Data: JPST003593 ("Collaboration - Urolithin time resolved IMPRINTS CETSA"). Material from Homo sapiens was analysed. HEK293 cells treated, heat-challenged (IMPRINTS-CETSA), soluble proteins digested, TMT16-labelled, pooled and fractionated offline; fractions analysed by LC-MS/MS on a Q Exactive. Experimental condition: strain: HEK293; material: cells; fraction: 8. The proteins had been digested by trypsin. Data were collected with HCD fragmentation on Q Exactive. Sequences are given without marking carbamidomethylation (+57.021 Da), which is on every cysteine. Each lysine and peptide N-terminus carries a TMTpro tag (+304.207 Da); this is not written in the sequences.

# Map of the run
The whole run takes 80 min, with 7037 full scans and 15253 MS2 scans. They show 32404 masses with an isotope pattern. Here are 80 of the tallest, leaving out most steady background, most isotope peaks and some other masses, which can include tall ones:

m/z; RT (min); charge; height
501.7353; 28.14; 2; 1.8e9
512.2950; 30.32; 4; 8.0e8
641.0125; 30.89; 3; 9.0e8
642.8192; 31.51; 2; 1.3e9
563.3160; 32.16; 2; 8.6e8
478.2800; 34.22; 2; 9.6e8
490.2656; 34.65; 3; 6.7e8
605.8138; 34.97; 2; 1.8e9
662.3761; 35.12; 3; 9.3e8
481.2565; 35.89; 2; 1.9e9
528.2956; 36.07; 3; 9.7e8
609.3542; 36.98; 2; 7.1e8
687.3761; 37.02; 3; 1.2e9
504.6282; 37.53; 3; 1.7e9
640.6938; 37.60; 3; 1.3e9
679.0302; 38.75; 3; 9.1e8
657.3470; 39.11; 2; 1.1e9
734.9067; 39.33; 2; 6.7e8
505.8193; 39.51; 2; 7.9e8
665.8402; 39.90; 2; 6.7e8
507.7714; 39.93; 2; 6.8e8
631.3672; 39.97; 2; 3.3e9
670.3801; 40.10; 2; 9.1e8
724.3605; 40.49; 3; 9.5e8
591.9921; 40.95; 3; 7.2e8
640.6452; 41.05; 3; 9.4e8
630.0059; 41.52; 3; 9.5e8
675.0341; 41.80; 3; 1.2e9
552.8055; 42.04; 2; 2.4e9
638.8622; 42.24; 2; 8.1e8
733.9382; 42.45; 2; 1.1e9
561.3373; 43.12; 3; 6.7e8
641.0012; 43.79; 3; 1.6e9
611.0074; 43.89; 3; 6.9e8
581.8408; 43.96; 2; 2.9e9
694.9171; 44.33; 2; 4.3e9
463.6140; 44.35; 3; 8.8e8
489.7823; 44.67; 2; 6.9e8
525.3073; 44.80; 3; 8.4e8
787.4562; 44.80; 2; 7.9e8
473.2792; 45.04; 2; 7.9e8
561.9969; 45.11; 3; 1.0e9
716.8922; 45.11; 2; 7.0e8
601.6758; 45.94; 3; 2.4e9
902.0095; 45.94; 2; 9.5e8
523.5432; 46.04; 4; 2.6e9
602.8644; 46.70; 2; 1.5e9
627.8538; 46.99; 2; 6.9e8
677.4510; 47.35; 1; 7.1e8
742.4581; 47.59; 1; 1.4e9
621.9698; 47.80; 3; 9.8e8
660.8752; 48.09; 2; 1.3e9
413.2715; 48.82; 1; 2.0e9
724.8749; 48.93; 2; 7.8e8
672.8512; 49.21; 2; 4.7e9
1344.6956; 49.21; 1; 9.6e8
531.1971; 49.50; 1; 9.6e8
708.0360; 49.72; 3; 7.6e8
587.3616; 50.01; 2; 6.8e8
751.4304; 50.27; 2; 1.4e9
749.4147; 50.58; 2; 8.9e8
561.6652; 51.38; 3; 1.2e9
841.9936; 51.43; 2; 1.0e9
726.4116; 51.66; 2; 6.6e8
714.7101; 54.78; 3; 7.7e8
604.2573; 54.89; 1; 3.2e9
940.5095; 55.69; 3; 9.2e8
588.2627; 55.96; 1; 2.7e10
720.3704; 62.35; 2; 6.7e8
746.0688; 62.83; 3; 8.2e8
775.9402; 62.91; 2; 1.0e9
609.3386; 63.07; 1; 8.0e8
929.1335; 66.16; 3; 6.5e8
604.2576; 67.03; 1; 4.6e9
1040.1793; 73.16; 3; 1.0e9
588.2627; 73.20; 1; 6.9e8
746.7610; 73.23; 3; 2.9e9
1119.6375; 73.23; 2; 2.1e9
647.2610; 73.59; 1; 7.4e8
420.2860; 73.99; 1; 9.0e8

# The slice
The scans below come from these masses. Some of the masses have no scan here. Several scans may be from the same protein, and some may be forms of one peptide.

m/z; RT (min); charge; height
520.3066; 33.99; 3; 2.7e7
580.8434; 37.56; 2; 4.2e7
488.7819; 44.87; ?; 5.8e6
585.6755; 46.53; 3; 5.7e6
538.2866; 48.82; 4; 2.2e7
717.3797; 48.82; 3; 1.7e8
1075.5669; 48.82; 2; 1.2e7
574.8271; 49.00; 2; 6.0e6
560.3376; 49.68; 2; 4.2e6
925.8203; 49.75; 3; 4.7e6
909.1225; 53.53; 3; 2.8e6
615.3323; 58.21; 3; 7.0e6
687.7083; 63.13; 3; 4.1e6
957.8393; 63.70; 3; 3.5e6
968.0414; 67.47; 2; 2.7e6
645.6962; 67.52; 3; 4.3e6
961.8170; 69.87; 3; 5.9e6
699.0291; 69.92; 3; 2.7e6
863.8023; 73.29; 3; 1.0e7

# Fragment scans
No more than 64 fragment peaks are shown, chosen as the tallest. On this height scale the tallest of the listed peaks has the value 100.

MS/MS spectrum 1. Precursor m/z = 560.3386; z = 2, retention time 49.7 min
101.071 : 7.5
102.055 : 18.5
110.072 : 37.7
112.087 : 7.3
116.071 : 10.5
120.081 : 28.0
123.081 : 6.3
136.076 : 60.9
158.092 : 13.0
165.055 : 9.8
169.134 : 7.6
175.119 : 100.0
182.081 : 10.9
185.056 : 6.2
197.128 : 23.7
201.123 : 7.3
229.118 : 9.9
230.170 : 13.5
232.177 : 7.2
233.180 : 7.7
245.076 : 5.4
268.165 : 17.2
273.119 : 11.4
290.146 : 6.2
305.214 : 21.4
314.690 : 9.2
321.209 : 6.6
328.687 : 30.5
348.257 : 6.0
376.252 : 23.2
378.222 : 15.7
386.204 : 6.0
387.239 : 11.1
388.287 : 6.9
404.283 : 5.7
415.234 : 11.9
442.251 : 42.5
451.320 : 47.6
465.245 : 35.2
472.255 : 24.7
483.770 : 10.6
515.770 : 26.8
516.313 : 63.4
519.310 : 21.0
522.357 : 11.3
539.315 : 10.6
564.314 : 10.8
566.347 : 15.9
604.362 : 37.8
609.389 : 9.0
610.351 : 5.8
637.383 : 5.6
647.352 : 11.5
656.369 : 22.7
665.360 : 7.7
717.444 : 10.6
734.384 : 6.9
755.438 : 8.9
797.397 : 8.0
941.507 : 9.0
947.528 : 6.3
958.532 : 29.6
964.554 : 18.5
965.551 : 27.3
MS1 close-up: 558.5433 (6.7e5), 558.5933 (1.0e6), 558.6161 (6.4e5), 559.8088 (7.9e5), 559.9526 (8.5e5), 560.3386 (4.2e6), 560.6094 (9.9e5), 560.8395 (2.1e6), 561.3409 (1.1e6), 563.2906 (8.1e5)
Assignments: 112.087 immonium R-NH3; 158.092 y1-NH3; 175.119 y1; 273.119 y2-NH3; 290.146 y2; 305.214 whole tag; 348.257 a1; 376.252 b1; 386.204 y3-NH3; 516.313 y4; 604.362 b3; 717.444 b4
Call: ALDLLDR (prob. 80%); else AVELLDR (prob. 10%); else AIDILDR (prob. 5%)
Protein: Mitogen-activated protein kinase 3 (MAPK3, P27361) (or a close relative)

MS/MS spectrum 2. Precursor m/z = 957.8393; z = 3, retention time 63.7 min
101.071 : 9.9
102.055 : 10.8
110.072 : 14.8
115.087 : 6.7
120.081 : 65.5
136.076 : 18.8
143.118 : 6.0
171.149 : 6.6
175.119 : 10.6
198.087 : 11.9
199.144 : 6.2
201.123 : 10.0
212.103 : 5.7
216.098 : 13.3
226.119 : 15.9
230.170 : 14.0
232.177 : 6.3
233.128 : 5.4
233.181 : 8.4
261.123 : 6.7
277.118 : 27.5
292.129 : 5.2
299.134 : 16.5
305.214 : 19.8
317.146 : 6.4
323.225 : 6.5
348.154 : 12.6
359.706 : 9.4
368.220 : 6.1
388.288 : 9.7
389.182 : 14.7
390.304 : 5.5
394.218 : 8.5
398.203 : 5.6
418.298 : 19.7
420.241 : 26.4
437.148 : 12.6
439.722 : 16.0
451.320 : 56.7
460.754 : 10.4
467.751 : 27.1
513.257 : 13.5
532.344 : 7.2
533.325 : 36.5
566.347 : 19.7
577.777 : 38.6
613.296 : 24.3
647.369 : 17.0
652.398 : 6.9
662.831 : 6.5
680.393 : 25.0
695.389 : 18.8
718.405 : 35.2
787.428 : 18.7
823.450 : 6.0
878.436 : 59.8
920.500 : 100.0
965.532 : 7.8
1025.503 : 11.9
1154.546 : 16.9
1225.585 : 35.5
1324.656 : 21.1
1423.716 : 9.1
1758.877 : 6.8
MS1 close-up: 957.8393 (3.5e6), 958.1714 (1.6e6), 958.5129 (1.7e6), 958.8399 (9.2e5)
Assignments: 101.071 immonium Q; 102.055 immonium E; 120.081 immonium F; 171.149 int. VV-CO; 198.087 int. TN-H2O; 199.144 int. VV; 201.123 int. VT; 216.098 int. TN; 226.119 int. PQ; 277.118 int. FE; 299.134 int. TNT-H2O; 305.214 whole tag; 317.146 int. TNT; 348.154 int. FEA; 390.304 a1; 418.298 b1; 437.148 int. CFE; 451.320 y1; 460.754 y5++; 533.325 b2; 566.347 y2; 647.369 b3; 695.389 y3; 718.405 b4; 823.450 y4; 878.436 b5; 920.500 y5; 1025.503 b6; 1154.546 b7; 1225.585 b8; 1324.656 b9; 1423.716 b10
Call: IN[Deamidated]NACFEAVVVTNTIPQEDK (prob. 85%); else INN[Deamidated]ACFEAVVVTNTIPQEDK (prob. 15%)
Protein: Ribose-phosphate pyrophosphokinase 1 (PRPS1, P60891)

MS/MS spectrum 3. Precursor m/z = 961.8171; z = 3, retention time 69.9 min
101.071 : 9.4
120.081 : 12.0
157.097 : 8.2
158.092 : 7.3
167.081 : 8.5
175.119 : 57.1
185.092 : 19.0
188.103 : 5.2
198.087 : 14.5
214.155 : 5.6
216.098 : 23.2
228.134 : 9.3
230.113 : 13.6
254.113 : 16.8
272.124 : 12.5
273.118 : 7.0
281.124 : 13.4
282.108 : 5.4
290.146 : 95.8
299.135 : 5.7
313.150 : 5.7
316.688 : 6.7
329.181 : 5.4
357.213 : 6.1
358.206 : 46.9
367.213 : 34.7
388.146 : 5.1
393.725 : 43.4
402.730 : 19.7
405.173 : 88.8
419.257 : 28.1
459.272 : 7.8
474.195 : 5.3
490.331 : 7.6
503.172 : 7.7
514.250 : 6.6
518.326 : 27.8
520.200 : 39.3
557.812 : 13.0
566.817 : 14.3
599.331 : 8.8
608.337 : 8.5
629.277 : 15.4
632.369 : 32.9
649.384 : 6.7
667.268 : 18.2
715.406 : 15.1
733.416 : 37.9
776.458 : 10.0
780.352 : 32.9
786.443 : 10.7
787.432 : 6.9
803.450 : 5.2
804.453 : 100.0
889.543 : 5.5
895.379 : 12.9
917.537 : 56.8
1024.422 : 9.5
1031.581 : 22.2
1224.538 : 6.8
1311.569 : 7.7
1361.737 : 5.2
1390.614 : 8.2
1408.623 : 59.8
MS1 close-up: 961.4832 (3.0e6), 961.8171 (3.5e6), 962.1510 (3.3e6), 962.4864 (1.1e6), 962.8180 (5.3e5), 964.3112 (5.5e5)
Assignments: none made
Call: unknown

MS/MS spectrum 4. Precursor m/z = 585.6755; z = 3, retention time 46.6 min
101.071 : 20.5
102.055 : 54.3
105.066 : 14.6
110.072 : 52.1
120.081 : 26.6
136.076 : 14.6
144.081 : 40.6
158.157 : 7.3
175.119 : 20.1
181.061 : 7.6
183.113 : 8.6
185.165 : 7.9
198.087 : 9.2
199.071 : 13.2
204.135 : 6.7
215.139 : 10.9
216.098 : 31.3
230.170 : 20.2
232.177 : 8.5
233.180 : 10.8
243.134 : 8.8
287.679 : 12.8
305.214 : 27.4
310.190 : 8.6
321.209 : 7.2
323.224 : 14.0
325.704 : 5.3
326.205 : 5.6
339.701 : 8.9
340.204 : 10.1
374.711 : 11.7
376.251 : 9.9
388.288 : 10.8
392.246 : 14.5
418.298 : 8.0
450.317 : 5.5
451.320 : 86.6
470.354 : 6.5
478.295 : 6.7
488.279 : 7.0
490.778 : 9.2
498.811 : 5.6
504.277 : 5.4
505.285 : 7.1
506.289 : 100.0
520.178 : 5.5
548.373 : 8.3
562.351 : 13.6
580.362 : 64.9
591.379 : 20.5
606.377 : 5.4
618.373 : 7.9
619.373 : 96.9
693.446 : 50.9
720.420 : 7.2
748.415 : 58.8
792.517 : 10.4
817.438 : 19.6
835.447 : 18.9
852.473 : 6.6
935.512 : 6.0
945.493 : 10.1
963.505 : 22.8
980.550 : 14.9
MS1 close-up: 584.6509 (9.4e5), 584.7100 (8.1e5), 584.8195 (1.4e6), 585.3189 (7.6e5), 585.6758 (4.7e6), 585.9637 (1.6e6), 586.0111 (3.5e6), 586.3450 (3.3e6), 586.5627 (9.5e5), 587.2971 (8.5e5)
Assignments: 101.071 immonium Q; 102.055 immonium E; 198.087 int. SQ-H2O; 215.139 int. LE-CO; 216.098 int. SQ; 243.134 int. LE; 305.214 whole tag; 392.246 b1; 451.320 y1; 478.295 a2; 488.279 b2-H2O; 506.289 b2; 562.351 y2-H2O; 580.362 y2; 591.379 a3; 619.373 b3; 693.446 y3; 720.420 a4; 748.415 b4; 792.517 y4; 817.438 b5-H2O; 835.447 b5; 935.512 a6; 945.493 b6-H2O; 963.505 b6
Call: SNLESQVLEK (prob. 99%)
Protein: Tubulin-specific chaperone C (TBCC, Q15814)

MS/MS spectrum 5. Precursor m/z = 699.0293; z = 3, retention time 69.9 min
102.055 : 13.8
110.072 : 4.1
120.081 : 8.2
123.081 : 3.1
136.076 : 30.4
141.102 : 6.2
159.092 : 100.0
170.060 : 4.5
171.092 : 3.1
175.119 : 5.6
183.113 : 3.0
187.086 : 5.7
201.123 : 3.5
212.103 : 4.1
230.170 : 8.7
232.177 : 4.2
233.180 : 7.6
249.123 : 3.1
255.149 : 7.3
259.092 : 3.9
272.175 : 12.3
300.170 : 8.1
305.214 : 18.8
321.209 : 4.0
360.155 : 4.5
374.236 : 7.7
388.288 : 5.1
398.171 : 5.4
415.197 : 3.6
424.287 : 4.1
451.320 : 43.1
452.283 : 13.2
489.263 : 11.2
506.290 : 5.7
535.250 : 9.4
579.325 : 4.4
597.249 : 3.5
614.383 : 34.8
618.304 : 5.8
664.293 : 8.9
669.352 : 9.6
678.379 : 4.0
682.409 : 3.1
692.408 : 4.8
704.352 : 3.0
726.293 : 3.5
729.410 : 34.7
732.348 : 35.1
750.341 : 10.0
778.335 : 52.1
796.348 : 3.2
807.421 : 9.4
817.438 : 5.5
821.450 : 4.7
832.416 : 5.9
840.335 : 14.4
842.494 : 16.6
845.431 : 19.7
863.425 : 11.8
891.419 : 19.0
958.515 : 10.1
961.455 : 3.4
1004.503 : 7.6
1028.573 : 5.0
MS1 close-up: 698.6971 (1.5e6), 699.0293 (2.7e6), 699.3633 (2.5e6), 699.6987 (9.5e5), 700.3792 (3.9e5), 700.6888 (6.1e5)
Assignments: 102.055 immonium E; 136.076 immonium Y; 175.119 y1; 305.214 whole tag; 489.263 b2-NH3; 506.290 b2; 579.325 y5; 669.352 b3; 692.408 y6; 821.450 y7; 832.416 b4; 961.455 b5
Call: NSYYEEALELAAYVR (prob. 90%)
Protein: Conserved oligomeric Golgi complex subunit 8 (COG8, Q96MW5)

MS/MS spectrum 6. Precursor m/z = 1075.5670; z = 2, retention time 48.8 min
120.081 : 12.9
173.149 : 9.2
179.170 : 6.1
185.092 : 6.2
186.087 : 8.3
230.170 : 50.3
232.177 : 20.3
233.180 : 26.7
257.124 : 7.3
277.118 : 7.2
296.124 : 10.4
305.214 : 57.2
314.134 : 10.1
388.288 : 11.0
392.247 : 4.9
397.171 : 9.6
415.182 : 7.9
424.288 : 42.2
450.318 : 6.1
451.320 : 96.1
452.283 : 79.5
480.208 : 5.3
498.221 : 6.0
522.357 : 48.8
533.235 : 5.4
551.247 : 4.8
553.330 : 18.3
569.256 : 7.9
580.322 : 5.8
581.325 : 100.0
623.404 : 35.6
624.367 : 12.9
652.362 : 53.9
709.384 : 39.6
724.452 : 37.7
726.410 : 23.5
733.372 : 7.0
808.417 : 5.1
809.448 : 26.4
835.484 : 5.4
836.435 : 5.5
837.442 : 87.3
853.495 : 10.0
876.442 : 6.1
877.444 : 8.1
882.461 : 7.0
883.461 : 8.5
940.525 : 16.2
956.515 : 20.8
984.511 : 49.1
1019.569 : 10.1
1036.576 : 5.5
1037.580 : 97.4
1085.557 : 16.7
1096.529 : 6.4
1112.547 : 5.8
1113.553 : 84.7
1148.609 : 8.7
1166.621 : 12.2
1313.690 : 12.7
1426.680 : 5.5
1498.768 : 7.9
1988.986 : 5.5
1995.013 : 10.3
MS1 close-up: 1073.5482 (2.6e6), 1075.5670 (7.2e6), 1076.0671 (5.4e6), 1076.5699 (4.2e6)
Assignments: 120.081 immonium F; 185.092 int. PS; 186.087 int. GQ; 257.124 int. AGQ; 277.118 int. FE; 296.124 int. EPS-H2O; 305.214 whole tag; 314.134 int. EPS; 415.182 int. PSET; 424.288 a1; 451.320 y1; 452.283 b1; 522.357 y2; 553.330 a2; 581.325 b2; 623.404 y3; 624.367 a3; 652.362 b3; 709.384 b4; 724.452 y4; 809.448 a5; 835.484 y5-H2O; 837.442 b5; 853.495 y5; 940.525 y6; 956.515 a6; 984.511 b6; 1019.569 y7-H2O; 1037.580 y7; 1085.557 a7; 1096.529 b7-NH3; 1113.553 b7; 1148.609 y8-H2O; 1166.621 y8; 1313.690 y9; 1426.680 b10; 1498.768 y11
Call: FEAGQFEPSETTAK (prob. 99%)
Protein: Cytochrome c oxidase assembly factor 6 homolog (COA6, Q5JTJ3)

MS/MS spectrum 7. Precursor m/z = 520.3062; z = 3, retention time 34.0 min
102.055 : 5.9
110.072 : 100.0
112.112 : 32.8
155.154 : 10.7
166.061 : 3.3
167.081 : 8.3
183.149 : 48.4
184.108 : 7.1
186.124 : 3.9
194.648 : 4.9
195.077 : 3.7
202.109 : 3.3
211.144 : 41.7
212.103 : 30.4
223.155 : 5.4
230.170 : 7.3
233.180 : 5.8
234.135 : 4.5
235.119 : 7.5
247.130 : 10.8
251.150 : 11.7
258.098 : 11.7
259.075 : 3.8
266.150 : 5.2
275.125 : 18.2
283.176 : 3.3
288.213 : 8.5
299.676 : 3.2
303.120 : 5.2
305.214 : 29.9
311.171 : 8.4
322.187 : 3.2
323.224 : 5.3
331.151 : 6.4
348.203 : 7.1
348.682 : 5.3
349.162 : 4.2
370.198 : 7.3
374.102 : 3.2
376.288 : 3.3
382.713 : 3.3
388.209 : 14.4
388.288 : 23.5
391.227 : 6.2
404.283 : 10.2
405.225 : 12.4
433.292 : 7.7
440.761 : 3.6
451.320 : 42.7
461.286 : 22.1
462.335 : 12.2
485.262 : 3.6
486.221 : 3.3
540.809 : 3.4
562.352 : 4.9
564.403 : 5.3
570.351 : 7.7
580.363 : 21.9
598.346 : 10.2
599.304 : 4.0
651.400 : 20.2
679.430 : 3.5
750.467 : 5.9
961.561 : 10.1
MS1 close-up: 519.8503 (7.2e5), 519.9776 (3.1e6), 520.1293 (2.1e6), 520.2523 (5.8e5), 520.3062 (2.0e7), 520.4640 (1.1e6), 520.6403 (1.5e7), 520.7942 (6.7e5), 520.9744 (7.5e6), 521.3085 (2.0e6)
Assignments: 102.055 immonium E; 305.214 whole tag; 451.320 y1; 562.352 y2-H2O; 580.363 y2; 651.400 y3; 750.467 y4
Call: DEFLVAEK (prob. 90%)
Protein: Gamma-tubulin complex component 3 (TUBGCP3, Q96CW5)

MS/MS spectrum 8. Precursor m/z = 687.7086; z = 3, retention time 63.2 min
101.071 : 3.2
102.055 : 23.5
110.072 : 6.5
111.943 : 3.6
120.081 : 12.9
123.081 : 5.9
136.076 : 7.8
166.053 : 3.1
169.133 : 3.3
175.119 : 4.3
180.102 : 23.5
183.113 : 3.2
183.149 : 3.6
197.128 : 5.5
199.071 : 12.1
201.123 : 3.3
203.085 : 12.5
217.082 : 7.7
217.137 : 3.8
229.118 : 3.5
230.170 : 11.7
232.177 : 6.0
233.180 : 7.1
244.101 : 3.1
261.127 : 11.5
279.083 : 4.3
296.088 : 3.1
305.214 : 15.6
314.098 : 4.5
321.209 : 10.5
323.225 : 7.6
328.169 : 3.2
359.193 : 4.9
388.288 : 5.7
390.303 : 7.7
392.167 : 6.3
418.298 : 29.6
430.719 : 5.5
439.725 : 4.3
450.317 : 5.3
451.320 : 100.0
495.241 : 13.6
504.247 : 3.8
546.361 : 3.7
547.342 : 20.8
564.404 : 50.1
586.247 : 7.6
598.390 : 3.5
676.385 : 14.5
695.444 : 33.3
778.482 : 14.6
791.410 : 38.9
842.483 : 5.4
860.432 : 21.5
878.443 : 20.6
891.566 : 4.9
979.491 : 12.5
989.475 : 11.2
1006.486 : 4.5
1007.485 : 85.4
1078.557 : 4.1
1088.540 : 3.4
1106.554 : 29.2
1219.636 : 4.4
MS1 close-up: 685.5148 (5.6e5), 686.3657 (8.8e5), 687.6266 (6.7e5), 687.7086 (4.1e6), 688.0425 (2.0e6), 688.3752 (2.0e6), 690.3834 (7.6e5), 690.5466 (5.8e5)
Assignments: 102.055 immonium E; 199.071 int. SE-H2O; 201.123 int. EV-CO; 217.082 int. SE; 229.118 int. EV; 261.127 int. LM[Oxidation]; 279.083 int. M[Oxidation]M; 305.214 whole tag; 390.303 a1; 392.167 int. LM[Oxidation]M; 418.298 b1; 451.320 y1; 547.342 b2; 564.404 y2; 676.385 b3; 695.444 y3; 778.482 y4-CH4SO; 791.410 b4; 842.483 y4; 860.432 b5-H2O; 878.443 b5; 891.566 y5-CH4SO; 979.491 a6; 989.475 b6-H2O; 1007.485 b6; 1078.557 a7; 1088.540 b7-H2O; 1106.554 b7; 1219.636 b8
Call: IEEDSEVLM[Oxidation]MIK (prob. 98%)
Protein: Protein CutA (CUTA, O60888)

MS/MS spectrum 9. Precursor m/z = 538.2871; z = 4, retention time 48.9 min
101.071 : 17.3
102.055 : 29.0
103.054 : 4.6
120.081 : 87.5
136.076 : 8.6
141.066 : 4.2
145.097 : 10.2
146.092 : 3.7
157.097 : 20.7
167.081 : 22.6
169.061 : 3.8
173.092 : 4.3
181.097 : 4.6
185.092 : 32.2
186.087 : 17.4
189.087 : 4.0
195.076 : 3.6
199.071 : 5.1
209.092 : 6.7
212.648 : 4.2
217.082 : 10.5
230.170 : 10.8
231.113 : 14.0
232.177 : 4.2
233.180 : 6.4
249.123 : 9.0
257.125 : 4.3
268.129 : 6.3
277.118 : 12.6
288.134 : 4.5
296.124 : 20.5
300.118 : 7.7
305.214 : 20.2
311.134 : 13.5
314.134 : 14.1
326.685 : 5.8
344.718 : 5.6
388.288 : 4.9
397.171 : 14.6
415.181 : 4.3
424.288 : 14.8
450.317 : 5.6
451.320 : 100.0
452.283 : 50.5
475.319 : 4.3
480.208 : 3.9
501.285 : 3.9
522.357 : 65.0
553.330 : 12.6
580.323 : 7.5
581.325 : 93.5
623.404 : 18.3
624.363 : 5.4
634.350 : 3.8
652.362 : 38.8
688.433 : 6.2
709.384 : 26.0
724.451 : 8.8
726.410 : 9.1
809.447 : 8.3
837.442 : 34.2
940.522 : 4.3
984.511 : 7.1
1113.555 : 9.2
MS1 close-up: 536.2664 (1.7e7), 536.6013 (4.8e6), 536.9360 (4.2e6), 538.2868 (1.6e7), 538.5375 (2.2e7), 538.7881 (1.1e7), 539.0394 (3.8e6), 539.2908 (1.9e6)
Same neutral mass as scan 6, in a different charge state and at about the same time. Shared peaks include scan 6's b5, b6, b7, y1, y2, y3, y4 and y6.
Assignments: 101.071 immonium Q; 102.055 immonium E; 120.081 immonium F; 145.097 int. TA-CO; 157.097 int. PS-CO; 167.081 int. PS-H2O; 173.092 int. TA; 185.092 int. PS; 186.087 int. GQ; 189.087 int. SE-CO; 199.071 int. SE-H2O; 217.082 int. SE; 249.123 int. FE-CO; 257.125 int. AGQ; 277.118 int. FE; 296.124 int. EPS-H2O; 305.214 whole tag; 314.134 int. EPS; 415.181 int. PSET; 424.288 a1; 451.320 y1; 452.283 b1; 522.357 y2; 553.330 a2; 581.325 b2; 623.404 y3; 624.363 a3; 634.350 b3-H2O; 652.362 b3; 709.384 b4; 724.451 y4; 809.447 a5; 837.442 b5; 940.522 y6; 984.511 b6; 1113.555 b7
Call: FEAGQFEPSETTAK (prob. 99%)
Protein: Cytochrome c oxidase assembly factor 6 homolog (COA6, Q5JTJ3)

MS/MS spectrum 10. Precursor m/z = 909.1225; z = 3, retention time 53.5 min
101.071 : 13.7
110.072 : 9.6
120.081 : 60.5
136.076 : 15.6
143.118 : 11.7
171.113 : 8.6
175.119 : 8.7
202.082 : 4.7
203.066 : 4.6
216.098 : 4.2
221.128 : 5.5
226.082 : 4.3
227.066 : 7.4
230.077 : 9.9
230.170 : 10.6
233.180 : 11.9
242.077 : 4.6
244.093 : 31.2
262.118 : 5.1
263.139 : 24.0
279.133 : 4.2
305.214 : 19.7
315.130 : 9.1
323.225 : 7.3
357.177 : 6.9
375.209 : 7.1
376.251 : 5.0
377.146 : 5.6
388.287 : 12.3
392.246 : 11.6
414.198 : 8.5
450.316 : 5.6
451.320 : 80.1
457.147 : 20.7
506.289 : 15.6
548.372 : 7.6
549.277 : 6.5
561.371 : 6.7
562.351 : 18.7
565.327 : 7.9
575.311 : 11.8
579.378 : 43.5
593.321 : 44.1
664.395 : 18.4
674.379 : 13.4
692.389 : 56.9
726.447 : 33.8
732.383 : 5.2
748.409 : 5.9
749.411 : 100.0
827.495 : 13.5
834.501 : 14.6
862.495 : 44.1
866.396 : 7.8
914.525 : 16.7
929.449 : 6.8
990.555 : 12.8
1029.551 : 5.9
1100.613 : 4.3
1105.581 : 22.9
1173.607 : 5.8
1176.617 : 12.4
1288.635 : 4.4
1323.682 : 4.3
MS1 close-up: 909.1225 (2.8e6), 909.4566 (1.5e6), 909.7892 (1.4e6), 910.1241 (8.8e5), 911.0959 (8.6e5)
Assignments: 101.071 immonium Q; 120.081 immonium F; 143.118 int. GI-CO; 171.113 int. GI; 202.082 int. NS; 203.066 int. SD; 216.098 int. QD-CO; 230.077 int. ND; 244.093 int. QD; 262.118 int. FN; 305.214 whole tag; 315.130 int. QDA; 357.177 int. IQD; 377.146 int. FND; 392.246 b1; 414.198 int. GIQD; 451.320 y1; 506.289 b2; 561.371 y2-H2O; 562.351 y2-NH3; 565.327 a3; 575.311 b3-H2O; 579.378 y2; 593.321 b3; 664.395 a4; 674.379 b4-H2O; 692.389 b4; 726.447 y3; 732.383 b5-NH3; 749.411 b5; 827.495 y4; 834.501 a6; 862.495 b6; 914.525 y5; 990.555 b7; 1029.551 y6; 1105.581 b8; 1173.607 y8; 1176.617 b9; 1288.635 y9; 1323.682 b10
Call: SNSVGIQDAFNDGSDSTFQK (prob. 99%)
Protein: AT-rich interactive domain-containing protein 1A (ARID1A, O14497)

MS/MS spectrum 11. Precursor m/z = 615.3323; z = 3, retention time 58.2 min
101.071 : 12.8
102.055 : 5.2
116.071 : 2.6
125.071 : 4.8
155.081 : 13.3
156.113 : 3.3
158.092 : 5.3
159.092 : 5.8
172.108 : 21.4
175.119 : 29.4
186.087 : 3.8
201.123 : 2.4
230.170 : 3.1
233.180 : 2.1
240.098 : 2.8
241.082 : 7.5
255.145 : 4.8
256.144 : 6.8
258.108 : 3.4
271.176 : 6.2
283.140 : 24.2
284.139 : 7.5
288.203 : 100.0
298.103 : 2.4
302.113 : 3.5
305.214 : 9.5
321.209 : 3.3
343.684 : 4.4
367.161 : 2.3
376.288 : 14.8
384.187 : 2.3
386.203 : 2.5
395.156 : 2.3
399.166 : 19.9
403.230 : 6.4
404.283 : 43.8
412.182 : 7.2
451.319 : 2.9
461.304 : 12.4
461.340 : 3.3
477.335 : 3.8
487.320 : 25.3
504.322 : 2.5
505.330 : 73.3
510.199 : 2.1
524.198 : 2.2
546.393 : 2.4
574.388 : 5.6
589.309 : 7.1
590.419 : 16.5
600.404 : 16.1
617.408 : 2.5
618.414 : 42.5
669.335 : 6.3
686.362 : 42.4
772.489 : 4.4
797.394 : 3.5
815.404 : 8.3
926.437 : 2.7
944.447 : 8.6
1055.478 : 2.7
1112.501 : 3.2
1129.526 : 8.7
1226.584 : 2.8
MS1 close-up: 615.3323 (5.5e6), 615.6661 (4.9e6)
Assignments: 101.071 immonium Q; 102.055 immonium E; 155.081 int. PG; 158.092 y1-NH3; 159.092 immonium W; 175.119 y1; 186.087 int. GQ; 240.098 int. QE-H2O; 256.144 int. PW-CO; 258.108 int. QE; 271.176 y2-NH3; 283.140 int. PGQ; 284.139 int. PW; 288.203 y2; 302.113 int. WD; 305.214 whole tag; 343.684 y5++; 376.288 a1; 386.203 y3-NH3; 399.166 int. PWD; 403.230 y3; 404.283 b1; 412.182 int. PGQE; 477.335 a2; 487.320 b2-H2O; 505.330 b2; 589.309 y4; 590.419 a3; 600.404 b3-H2O; 618.414 b3; 669.335 y5-NH3; 686.362 y5; 772.489 b5; 797.394 y6-H2O; 815.404 y6; 926.437 y7-H2O; 944.447 y7; 1055.478 y8-NH3; 1112.501 y9-NH3; 1129.526 y9; 1226.584 y10
Call: VTLPGQEEPWDIR (prob. 99%)
Protein: Ubiquitin-related modifier 1 (URM1, Q9BTM9)

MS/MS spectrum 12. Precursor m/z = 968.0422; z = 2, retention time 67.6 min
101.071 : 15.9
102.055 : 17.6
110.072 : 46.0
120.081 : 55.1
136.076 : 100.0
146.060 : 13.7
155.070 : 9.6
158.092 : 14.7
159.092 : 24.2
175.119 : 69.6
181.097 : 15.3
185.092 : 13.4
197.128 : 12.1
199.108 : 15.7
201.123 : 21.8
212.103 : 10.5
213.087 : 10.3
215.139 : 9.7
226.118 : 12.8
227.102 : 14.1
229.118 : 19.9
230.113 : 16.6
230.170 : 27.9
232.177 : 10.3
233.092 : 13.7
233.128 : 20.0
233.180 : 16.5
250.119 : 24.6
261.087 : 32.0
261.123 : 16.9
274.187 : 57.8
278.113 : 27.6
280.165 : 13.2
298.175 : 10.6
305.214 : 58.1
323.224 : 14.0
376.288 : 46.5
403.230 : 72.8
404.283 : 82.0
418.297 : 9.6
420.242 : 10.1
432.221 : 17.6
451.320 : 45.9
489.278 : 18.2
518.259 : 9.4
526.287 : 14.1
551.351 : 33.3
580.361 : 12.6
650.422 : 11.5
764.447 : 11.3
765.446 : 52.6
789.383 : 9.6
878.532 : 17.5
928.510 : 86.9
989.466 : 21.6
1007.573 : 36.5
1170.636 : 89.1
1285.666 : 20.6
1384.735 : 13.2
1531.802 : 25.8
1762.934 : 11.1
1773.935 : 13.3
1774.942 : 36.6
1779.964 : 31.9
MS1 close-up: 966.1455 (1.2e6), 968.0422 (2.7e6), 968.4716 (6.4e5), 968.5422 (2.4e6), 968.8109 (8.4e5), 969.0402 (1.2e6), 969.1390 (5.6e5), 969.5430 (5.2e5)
Assignments: 102.055 immonium E; 120.081 immonium F; 158.092 y1-NH3; 175.119 y1; 181.097 int. PT-H2O; 199.108 int. PT; 201.123 int. TV; 227.102 int. EP; 229.118 int. DL; 274.187 y2; 280.165 int. PTV-H2O; 298.175 int. PTV; 305.214 whole tag; 376.288 a1; 403.230 y3; 404.283 b1; 518.259 y4; 526.287 int. PTVID; 551.351 b2; 650.422 b3; 765.446 b4; 878.532 b5; 928.510 y8; 1007.573 b6; 1170.636 y10; 1285.666 y11; 1384.735 y12; 1531.802 y13
Call: VFVDLEPTVIDEVR (prob. 99%)
Protein: Tubulin alpha-1B chain (TUBA1B, P68363) (or a close relative)

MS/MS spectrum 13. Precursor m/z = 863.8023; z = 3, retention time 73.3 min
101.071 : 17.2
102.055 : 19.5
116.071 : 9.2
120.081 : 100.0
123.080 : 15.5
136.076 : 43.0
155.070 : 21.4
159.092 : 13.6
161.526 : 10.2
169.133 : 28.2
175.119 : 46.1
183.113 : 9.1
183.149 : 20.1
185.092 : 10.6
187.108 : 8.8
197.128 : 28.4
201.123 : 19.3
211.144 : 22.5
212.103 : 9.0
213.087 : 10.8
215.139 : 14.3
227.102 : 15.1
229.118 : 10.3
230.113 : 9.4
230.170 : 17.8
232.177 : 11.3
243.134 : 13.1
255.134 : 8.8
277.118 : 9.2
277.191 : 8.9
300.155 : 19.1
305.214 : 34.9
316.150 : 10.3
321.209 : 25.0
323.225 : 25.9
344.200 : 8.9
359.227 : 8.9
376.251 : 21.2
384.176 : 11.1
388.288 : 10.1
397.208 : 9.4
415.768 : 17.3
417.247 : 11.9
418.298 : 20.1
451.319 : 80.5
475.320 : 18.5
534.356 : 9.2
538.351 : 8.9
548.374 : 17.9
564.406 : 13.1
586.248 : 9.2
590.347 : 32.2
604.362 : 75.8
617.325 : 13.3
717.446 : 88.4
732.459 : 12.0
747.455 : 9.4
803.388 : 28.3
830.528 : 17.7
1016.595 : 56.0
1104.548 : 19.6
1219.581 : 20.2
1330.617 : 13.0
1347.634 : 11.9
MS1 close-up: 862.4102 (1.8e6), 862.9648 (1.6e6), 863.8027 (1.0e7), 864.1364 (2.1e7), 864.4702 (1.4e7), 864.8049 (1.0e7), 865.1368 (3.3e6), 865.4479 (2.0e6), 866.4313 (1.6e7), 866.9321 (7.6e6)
Assignments: 101.071 immonium Q; 102.055 immonium E; 175.119 y1; 300.155 int. LAD; 305.214 whole tag; 376.251 b1; 417.247 y3; 475.320 b2; 604.362 b3; 617.325 y5; 717.446 b4; 803.388 y7; 830.528 b5; 1016.595 b7; 1104.548 y10; 1219.581 y11; 1330.617 y12-NH3; 1347.634 y12
Call: AVEILADIIQN[Deamidated]STLGEAEIER (prob. 99%)
Protein: Mitochondrial-processing peptidase subunit beta (PMPCB, O75439)

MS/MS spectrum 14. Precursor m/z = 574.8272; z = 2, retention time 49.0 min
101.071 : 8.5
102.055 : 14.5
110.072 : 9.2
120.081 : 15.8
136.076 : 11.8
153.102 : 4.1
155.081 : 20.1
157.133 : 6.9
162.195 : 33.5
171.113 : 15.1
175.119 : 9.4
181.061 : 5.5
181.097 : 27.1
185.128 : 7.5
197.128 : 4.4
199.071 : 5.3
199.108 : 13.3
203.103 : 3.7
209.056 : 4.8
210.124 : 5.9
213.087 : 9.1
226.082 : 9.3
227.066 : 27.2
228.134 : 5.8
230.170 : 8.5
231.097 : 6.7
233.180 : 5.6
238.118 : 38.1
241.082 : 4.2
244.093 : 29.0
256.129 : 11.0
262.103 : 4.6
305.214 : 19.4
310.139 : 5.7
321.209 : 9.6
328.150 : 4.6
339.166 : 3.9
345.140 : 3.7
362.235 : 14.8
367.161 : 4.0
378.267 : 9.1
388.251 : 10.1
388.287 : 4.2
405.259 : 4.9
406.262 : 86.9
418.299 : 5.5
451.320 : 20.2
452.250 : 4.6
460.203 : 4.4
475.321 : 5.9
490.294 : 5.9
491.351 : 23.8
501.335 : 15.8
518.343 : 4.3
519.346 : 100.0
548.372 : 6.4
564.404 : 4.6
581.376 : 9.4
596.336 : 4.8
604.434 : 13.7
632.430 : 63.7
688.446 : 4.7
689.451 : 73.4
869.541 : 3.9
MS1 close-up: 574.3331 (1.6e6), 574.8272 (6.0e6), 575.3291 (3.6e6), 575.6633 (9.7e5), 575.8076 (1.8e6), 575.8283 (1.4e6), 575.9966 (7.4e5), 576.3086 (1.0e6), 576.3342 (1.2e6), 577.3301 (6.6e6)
Assignments: 102.055 immonium E; 155.081 int. GP; 171.113 int. LG; 181.097 int. PT-H2O; 199.108 int. PT; 203.103 int. TE-CO; 213.087 int. TE-H2O; 231.097 int. TE; 238.118 int. GPT-H2O; 244.093 y2-H2O; 256.129 int. GPT; 262.103 y2; 305.214 whole tag; 310.139 int. PTE-H2O; 328.150 int. PTE; 345.140 y3-H2O; 378.267 a1; 406.262 b1; 460.203 y4; 491.351 a2; 501.335 b2-H2O; 519.346 b2; 604.434 a3; 632.430 b3; 689.451 b4; 869.541 b6-H2O
Call: TILGPTEN (prob. 95%)
Protein: Mitochondrial-processing peptidase subunit beta (PMPCB, O75439)

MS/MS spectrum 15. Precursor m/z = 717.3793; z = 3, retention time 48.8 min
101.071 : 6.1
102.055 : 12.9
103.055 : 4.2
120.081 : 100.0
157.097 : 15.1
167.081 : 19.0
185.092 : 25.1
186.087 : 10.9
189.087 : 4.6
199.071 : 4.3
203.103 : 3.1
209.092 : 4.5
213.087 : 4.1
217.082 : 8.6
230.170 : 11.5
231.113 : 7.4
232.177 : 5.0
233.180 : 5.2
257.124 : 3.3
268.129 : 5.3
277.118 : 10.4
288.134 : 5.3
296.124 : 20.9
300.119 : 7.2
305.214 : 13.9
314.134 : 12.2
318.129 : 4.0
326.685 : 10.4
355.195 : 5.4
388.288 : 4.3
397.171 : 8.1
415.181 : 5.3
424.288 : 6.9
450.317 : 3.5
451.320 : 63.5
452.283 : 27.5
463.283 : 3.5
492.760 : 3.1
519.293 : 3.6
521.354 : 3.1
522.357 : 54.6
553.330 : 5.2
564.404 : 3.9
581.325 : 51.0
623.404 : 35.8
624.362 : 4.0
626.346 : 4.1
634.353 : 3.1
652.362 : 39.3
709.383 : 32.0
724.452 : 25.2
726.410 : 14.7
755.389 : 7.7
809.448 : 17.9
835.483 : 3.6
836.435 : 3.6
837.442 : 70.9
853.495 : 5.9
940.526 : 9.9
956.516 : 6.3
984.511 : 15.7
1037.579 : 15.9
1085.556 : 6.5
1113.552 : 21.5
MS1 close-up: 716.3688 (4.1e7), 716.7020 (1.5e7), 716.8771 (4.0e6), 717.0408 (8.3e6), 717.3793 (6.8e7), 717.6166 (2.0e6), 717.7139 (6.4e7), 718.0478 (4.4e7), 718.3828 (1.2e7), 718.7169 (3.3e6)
The same neutral mass as scan 9, in a different charge state and at about the same time. Recurring here: scan 9's b5, b6, b7, y1, y2, y3, y4 and y6.
Assignments: 101.071 immonium Q; 102.055 immonium E; 120.081 immonium F; 157.097 int. PS-CO; 167.081 int. PS-H2O; 185.092 int. PS; 186.087 int. GQ; 189.087 int. SE-CO; 199.071 int. SE-H2O; 203.103 int. TT; 217.082 int. SE; 257.124 int. AGQ; 277.118 int. FE; 296.124 int. EPS-H2O; 300.119 int. SET-H2O; 305.214 whole tag; 314.134 int. EPS; 318.129 int. SET; 415.181 int. PSET; 424.288 a1; 451.320 y1; 452.283 b1; 519.293 y7++; 522.357 y2; 553.330 a2; 581.325 b2; 623.404 y3; 624.362 a3; 634.353 b3-H2O; 652.362 b3; 709.383 b4; 724.452 y4; 809.448 a5; 835.483 y5-H2O; 837.442 b5; 853.495 y5; 940.526 y6; 956.516 a6; 984.511 b6; 1037.579 y7; 1085.556 a7; 1113.552 b7
Call: FEAGQFEPSETTAK (prob. 99%)
Protein: Cytochrome c oxidase assembly factor 6 homolog (COA6, Q5JTJ3)

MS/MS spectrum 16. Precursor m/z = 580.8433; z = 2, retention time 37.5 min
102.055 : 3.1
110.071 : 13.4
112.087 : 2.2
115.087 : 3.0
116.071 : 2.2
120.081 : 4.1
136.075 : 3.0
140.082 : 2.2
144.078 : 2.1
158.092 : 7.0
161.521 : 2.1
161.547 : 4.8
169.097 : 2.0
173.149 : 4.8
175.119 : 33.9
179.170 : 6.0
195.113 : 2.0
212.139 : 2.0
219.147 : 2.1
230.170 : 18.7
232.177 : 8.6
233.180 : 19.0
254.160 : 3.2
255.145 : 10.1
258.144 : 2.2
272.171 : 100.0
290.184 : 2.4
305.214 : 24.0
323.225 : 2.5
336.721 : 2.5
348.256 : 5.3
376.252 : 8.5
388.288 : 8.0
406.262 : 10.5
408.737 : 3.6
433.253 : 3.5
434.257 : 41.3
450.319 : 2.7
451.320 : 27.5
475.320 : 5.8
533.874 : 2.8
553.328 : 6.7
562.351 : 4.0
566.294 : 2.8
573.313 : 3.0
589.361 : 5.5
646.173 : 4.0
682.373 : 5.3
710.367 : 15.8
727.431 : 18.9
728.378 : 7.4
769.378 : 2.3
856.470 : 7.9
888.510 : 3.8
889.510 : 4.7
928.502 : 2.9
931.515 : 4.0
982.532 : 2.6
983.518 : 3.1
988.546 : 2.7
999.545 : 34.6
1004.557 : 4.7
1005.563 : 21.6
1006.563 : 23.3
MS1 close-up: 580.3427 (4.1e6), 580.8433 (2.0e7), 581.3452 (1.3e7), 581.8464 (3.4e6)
Assignments: none made
Call: not identified

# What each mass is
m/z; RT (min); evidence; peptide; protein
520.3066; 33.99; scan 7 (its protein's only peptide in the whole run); DEFLVAEK; TUBGCP3 (rests on one peptide)
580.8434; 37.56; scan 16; unknown; -
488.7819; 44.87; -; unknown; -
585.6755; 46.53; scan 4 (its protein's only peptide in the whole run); SNLESQVLEK; TBCC (rests on one peptide)
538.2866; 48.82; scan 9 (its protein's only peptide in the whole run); FEAGQFEPSETTAK; COA6 (rests on one peptide)
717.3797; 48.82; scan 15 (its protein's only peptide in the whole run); FEAGQFEPSETTAK; COA6 (rests on one peptide)
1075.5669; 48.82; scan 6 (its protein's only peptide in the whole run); FEAGQFEPSETTAK; COA6 (rests on one peptide)
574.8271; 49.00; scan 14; TILGPTEN; PMPCB
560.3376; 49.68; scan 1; ALDLLDR (I or L uncertain); MAPK3 (or a close relative)
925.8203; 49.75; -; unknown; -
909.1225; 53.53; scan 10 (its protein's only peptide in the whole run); SNSVGIQDAFNDGSDSTFQK; ARID1A (rests on one peptide)
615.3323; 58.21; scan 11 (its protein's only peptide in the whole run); VTLPGQEEPWDIR; URM1 (rests on one peptide)
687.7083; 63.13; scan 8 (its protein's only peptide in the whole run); IEEDSEVLM[Oxidation]MIK; CUTA (rests on one peptide)
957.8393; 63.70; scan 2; IN[Deamidated]NACFEAVVVTNTIPQEDK (site uncertain); PRPS1
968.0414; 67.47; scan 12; VFVDLEPTVIDEVR; TUBA1B (or a close relative)
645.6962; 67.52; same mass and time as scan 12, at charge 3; VFVDLEPTVIDEVR; TUBA1B (or a close relative)
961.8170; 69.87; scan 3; unknown; -
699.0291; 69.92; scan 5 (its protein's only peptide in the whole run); NSYYEEALELAAYVR; COG8 (rests on one peptide)
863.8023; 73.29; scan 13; AVEILADIIQN[Deamidated]STLGEAEIER; PMPCB

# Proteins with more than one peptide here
- Scans 13 and 14: 2 peptides of Mitochondrial-processing peptidase subunit beta (PMPCB, O75439). These scans cover residues 153-173 and 210-217 of its 489 residues.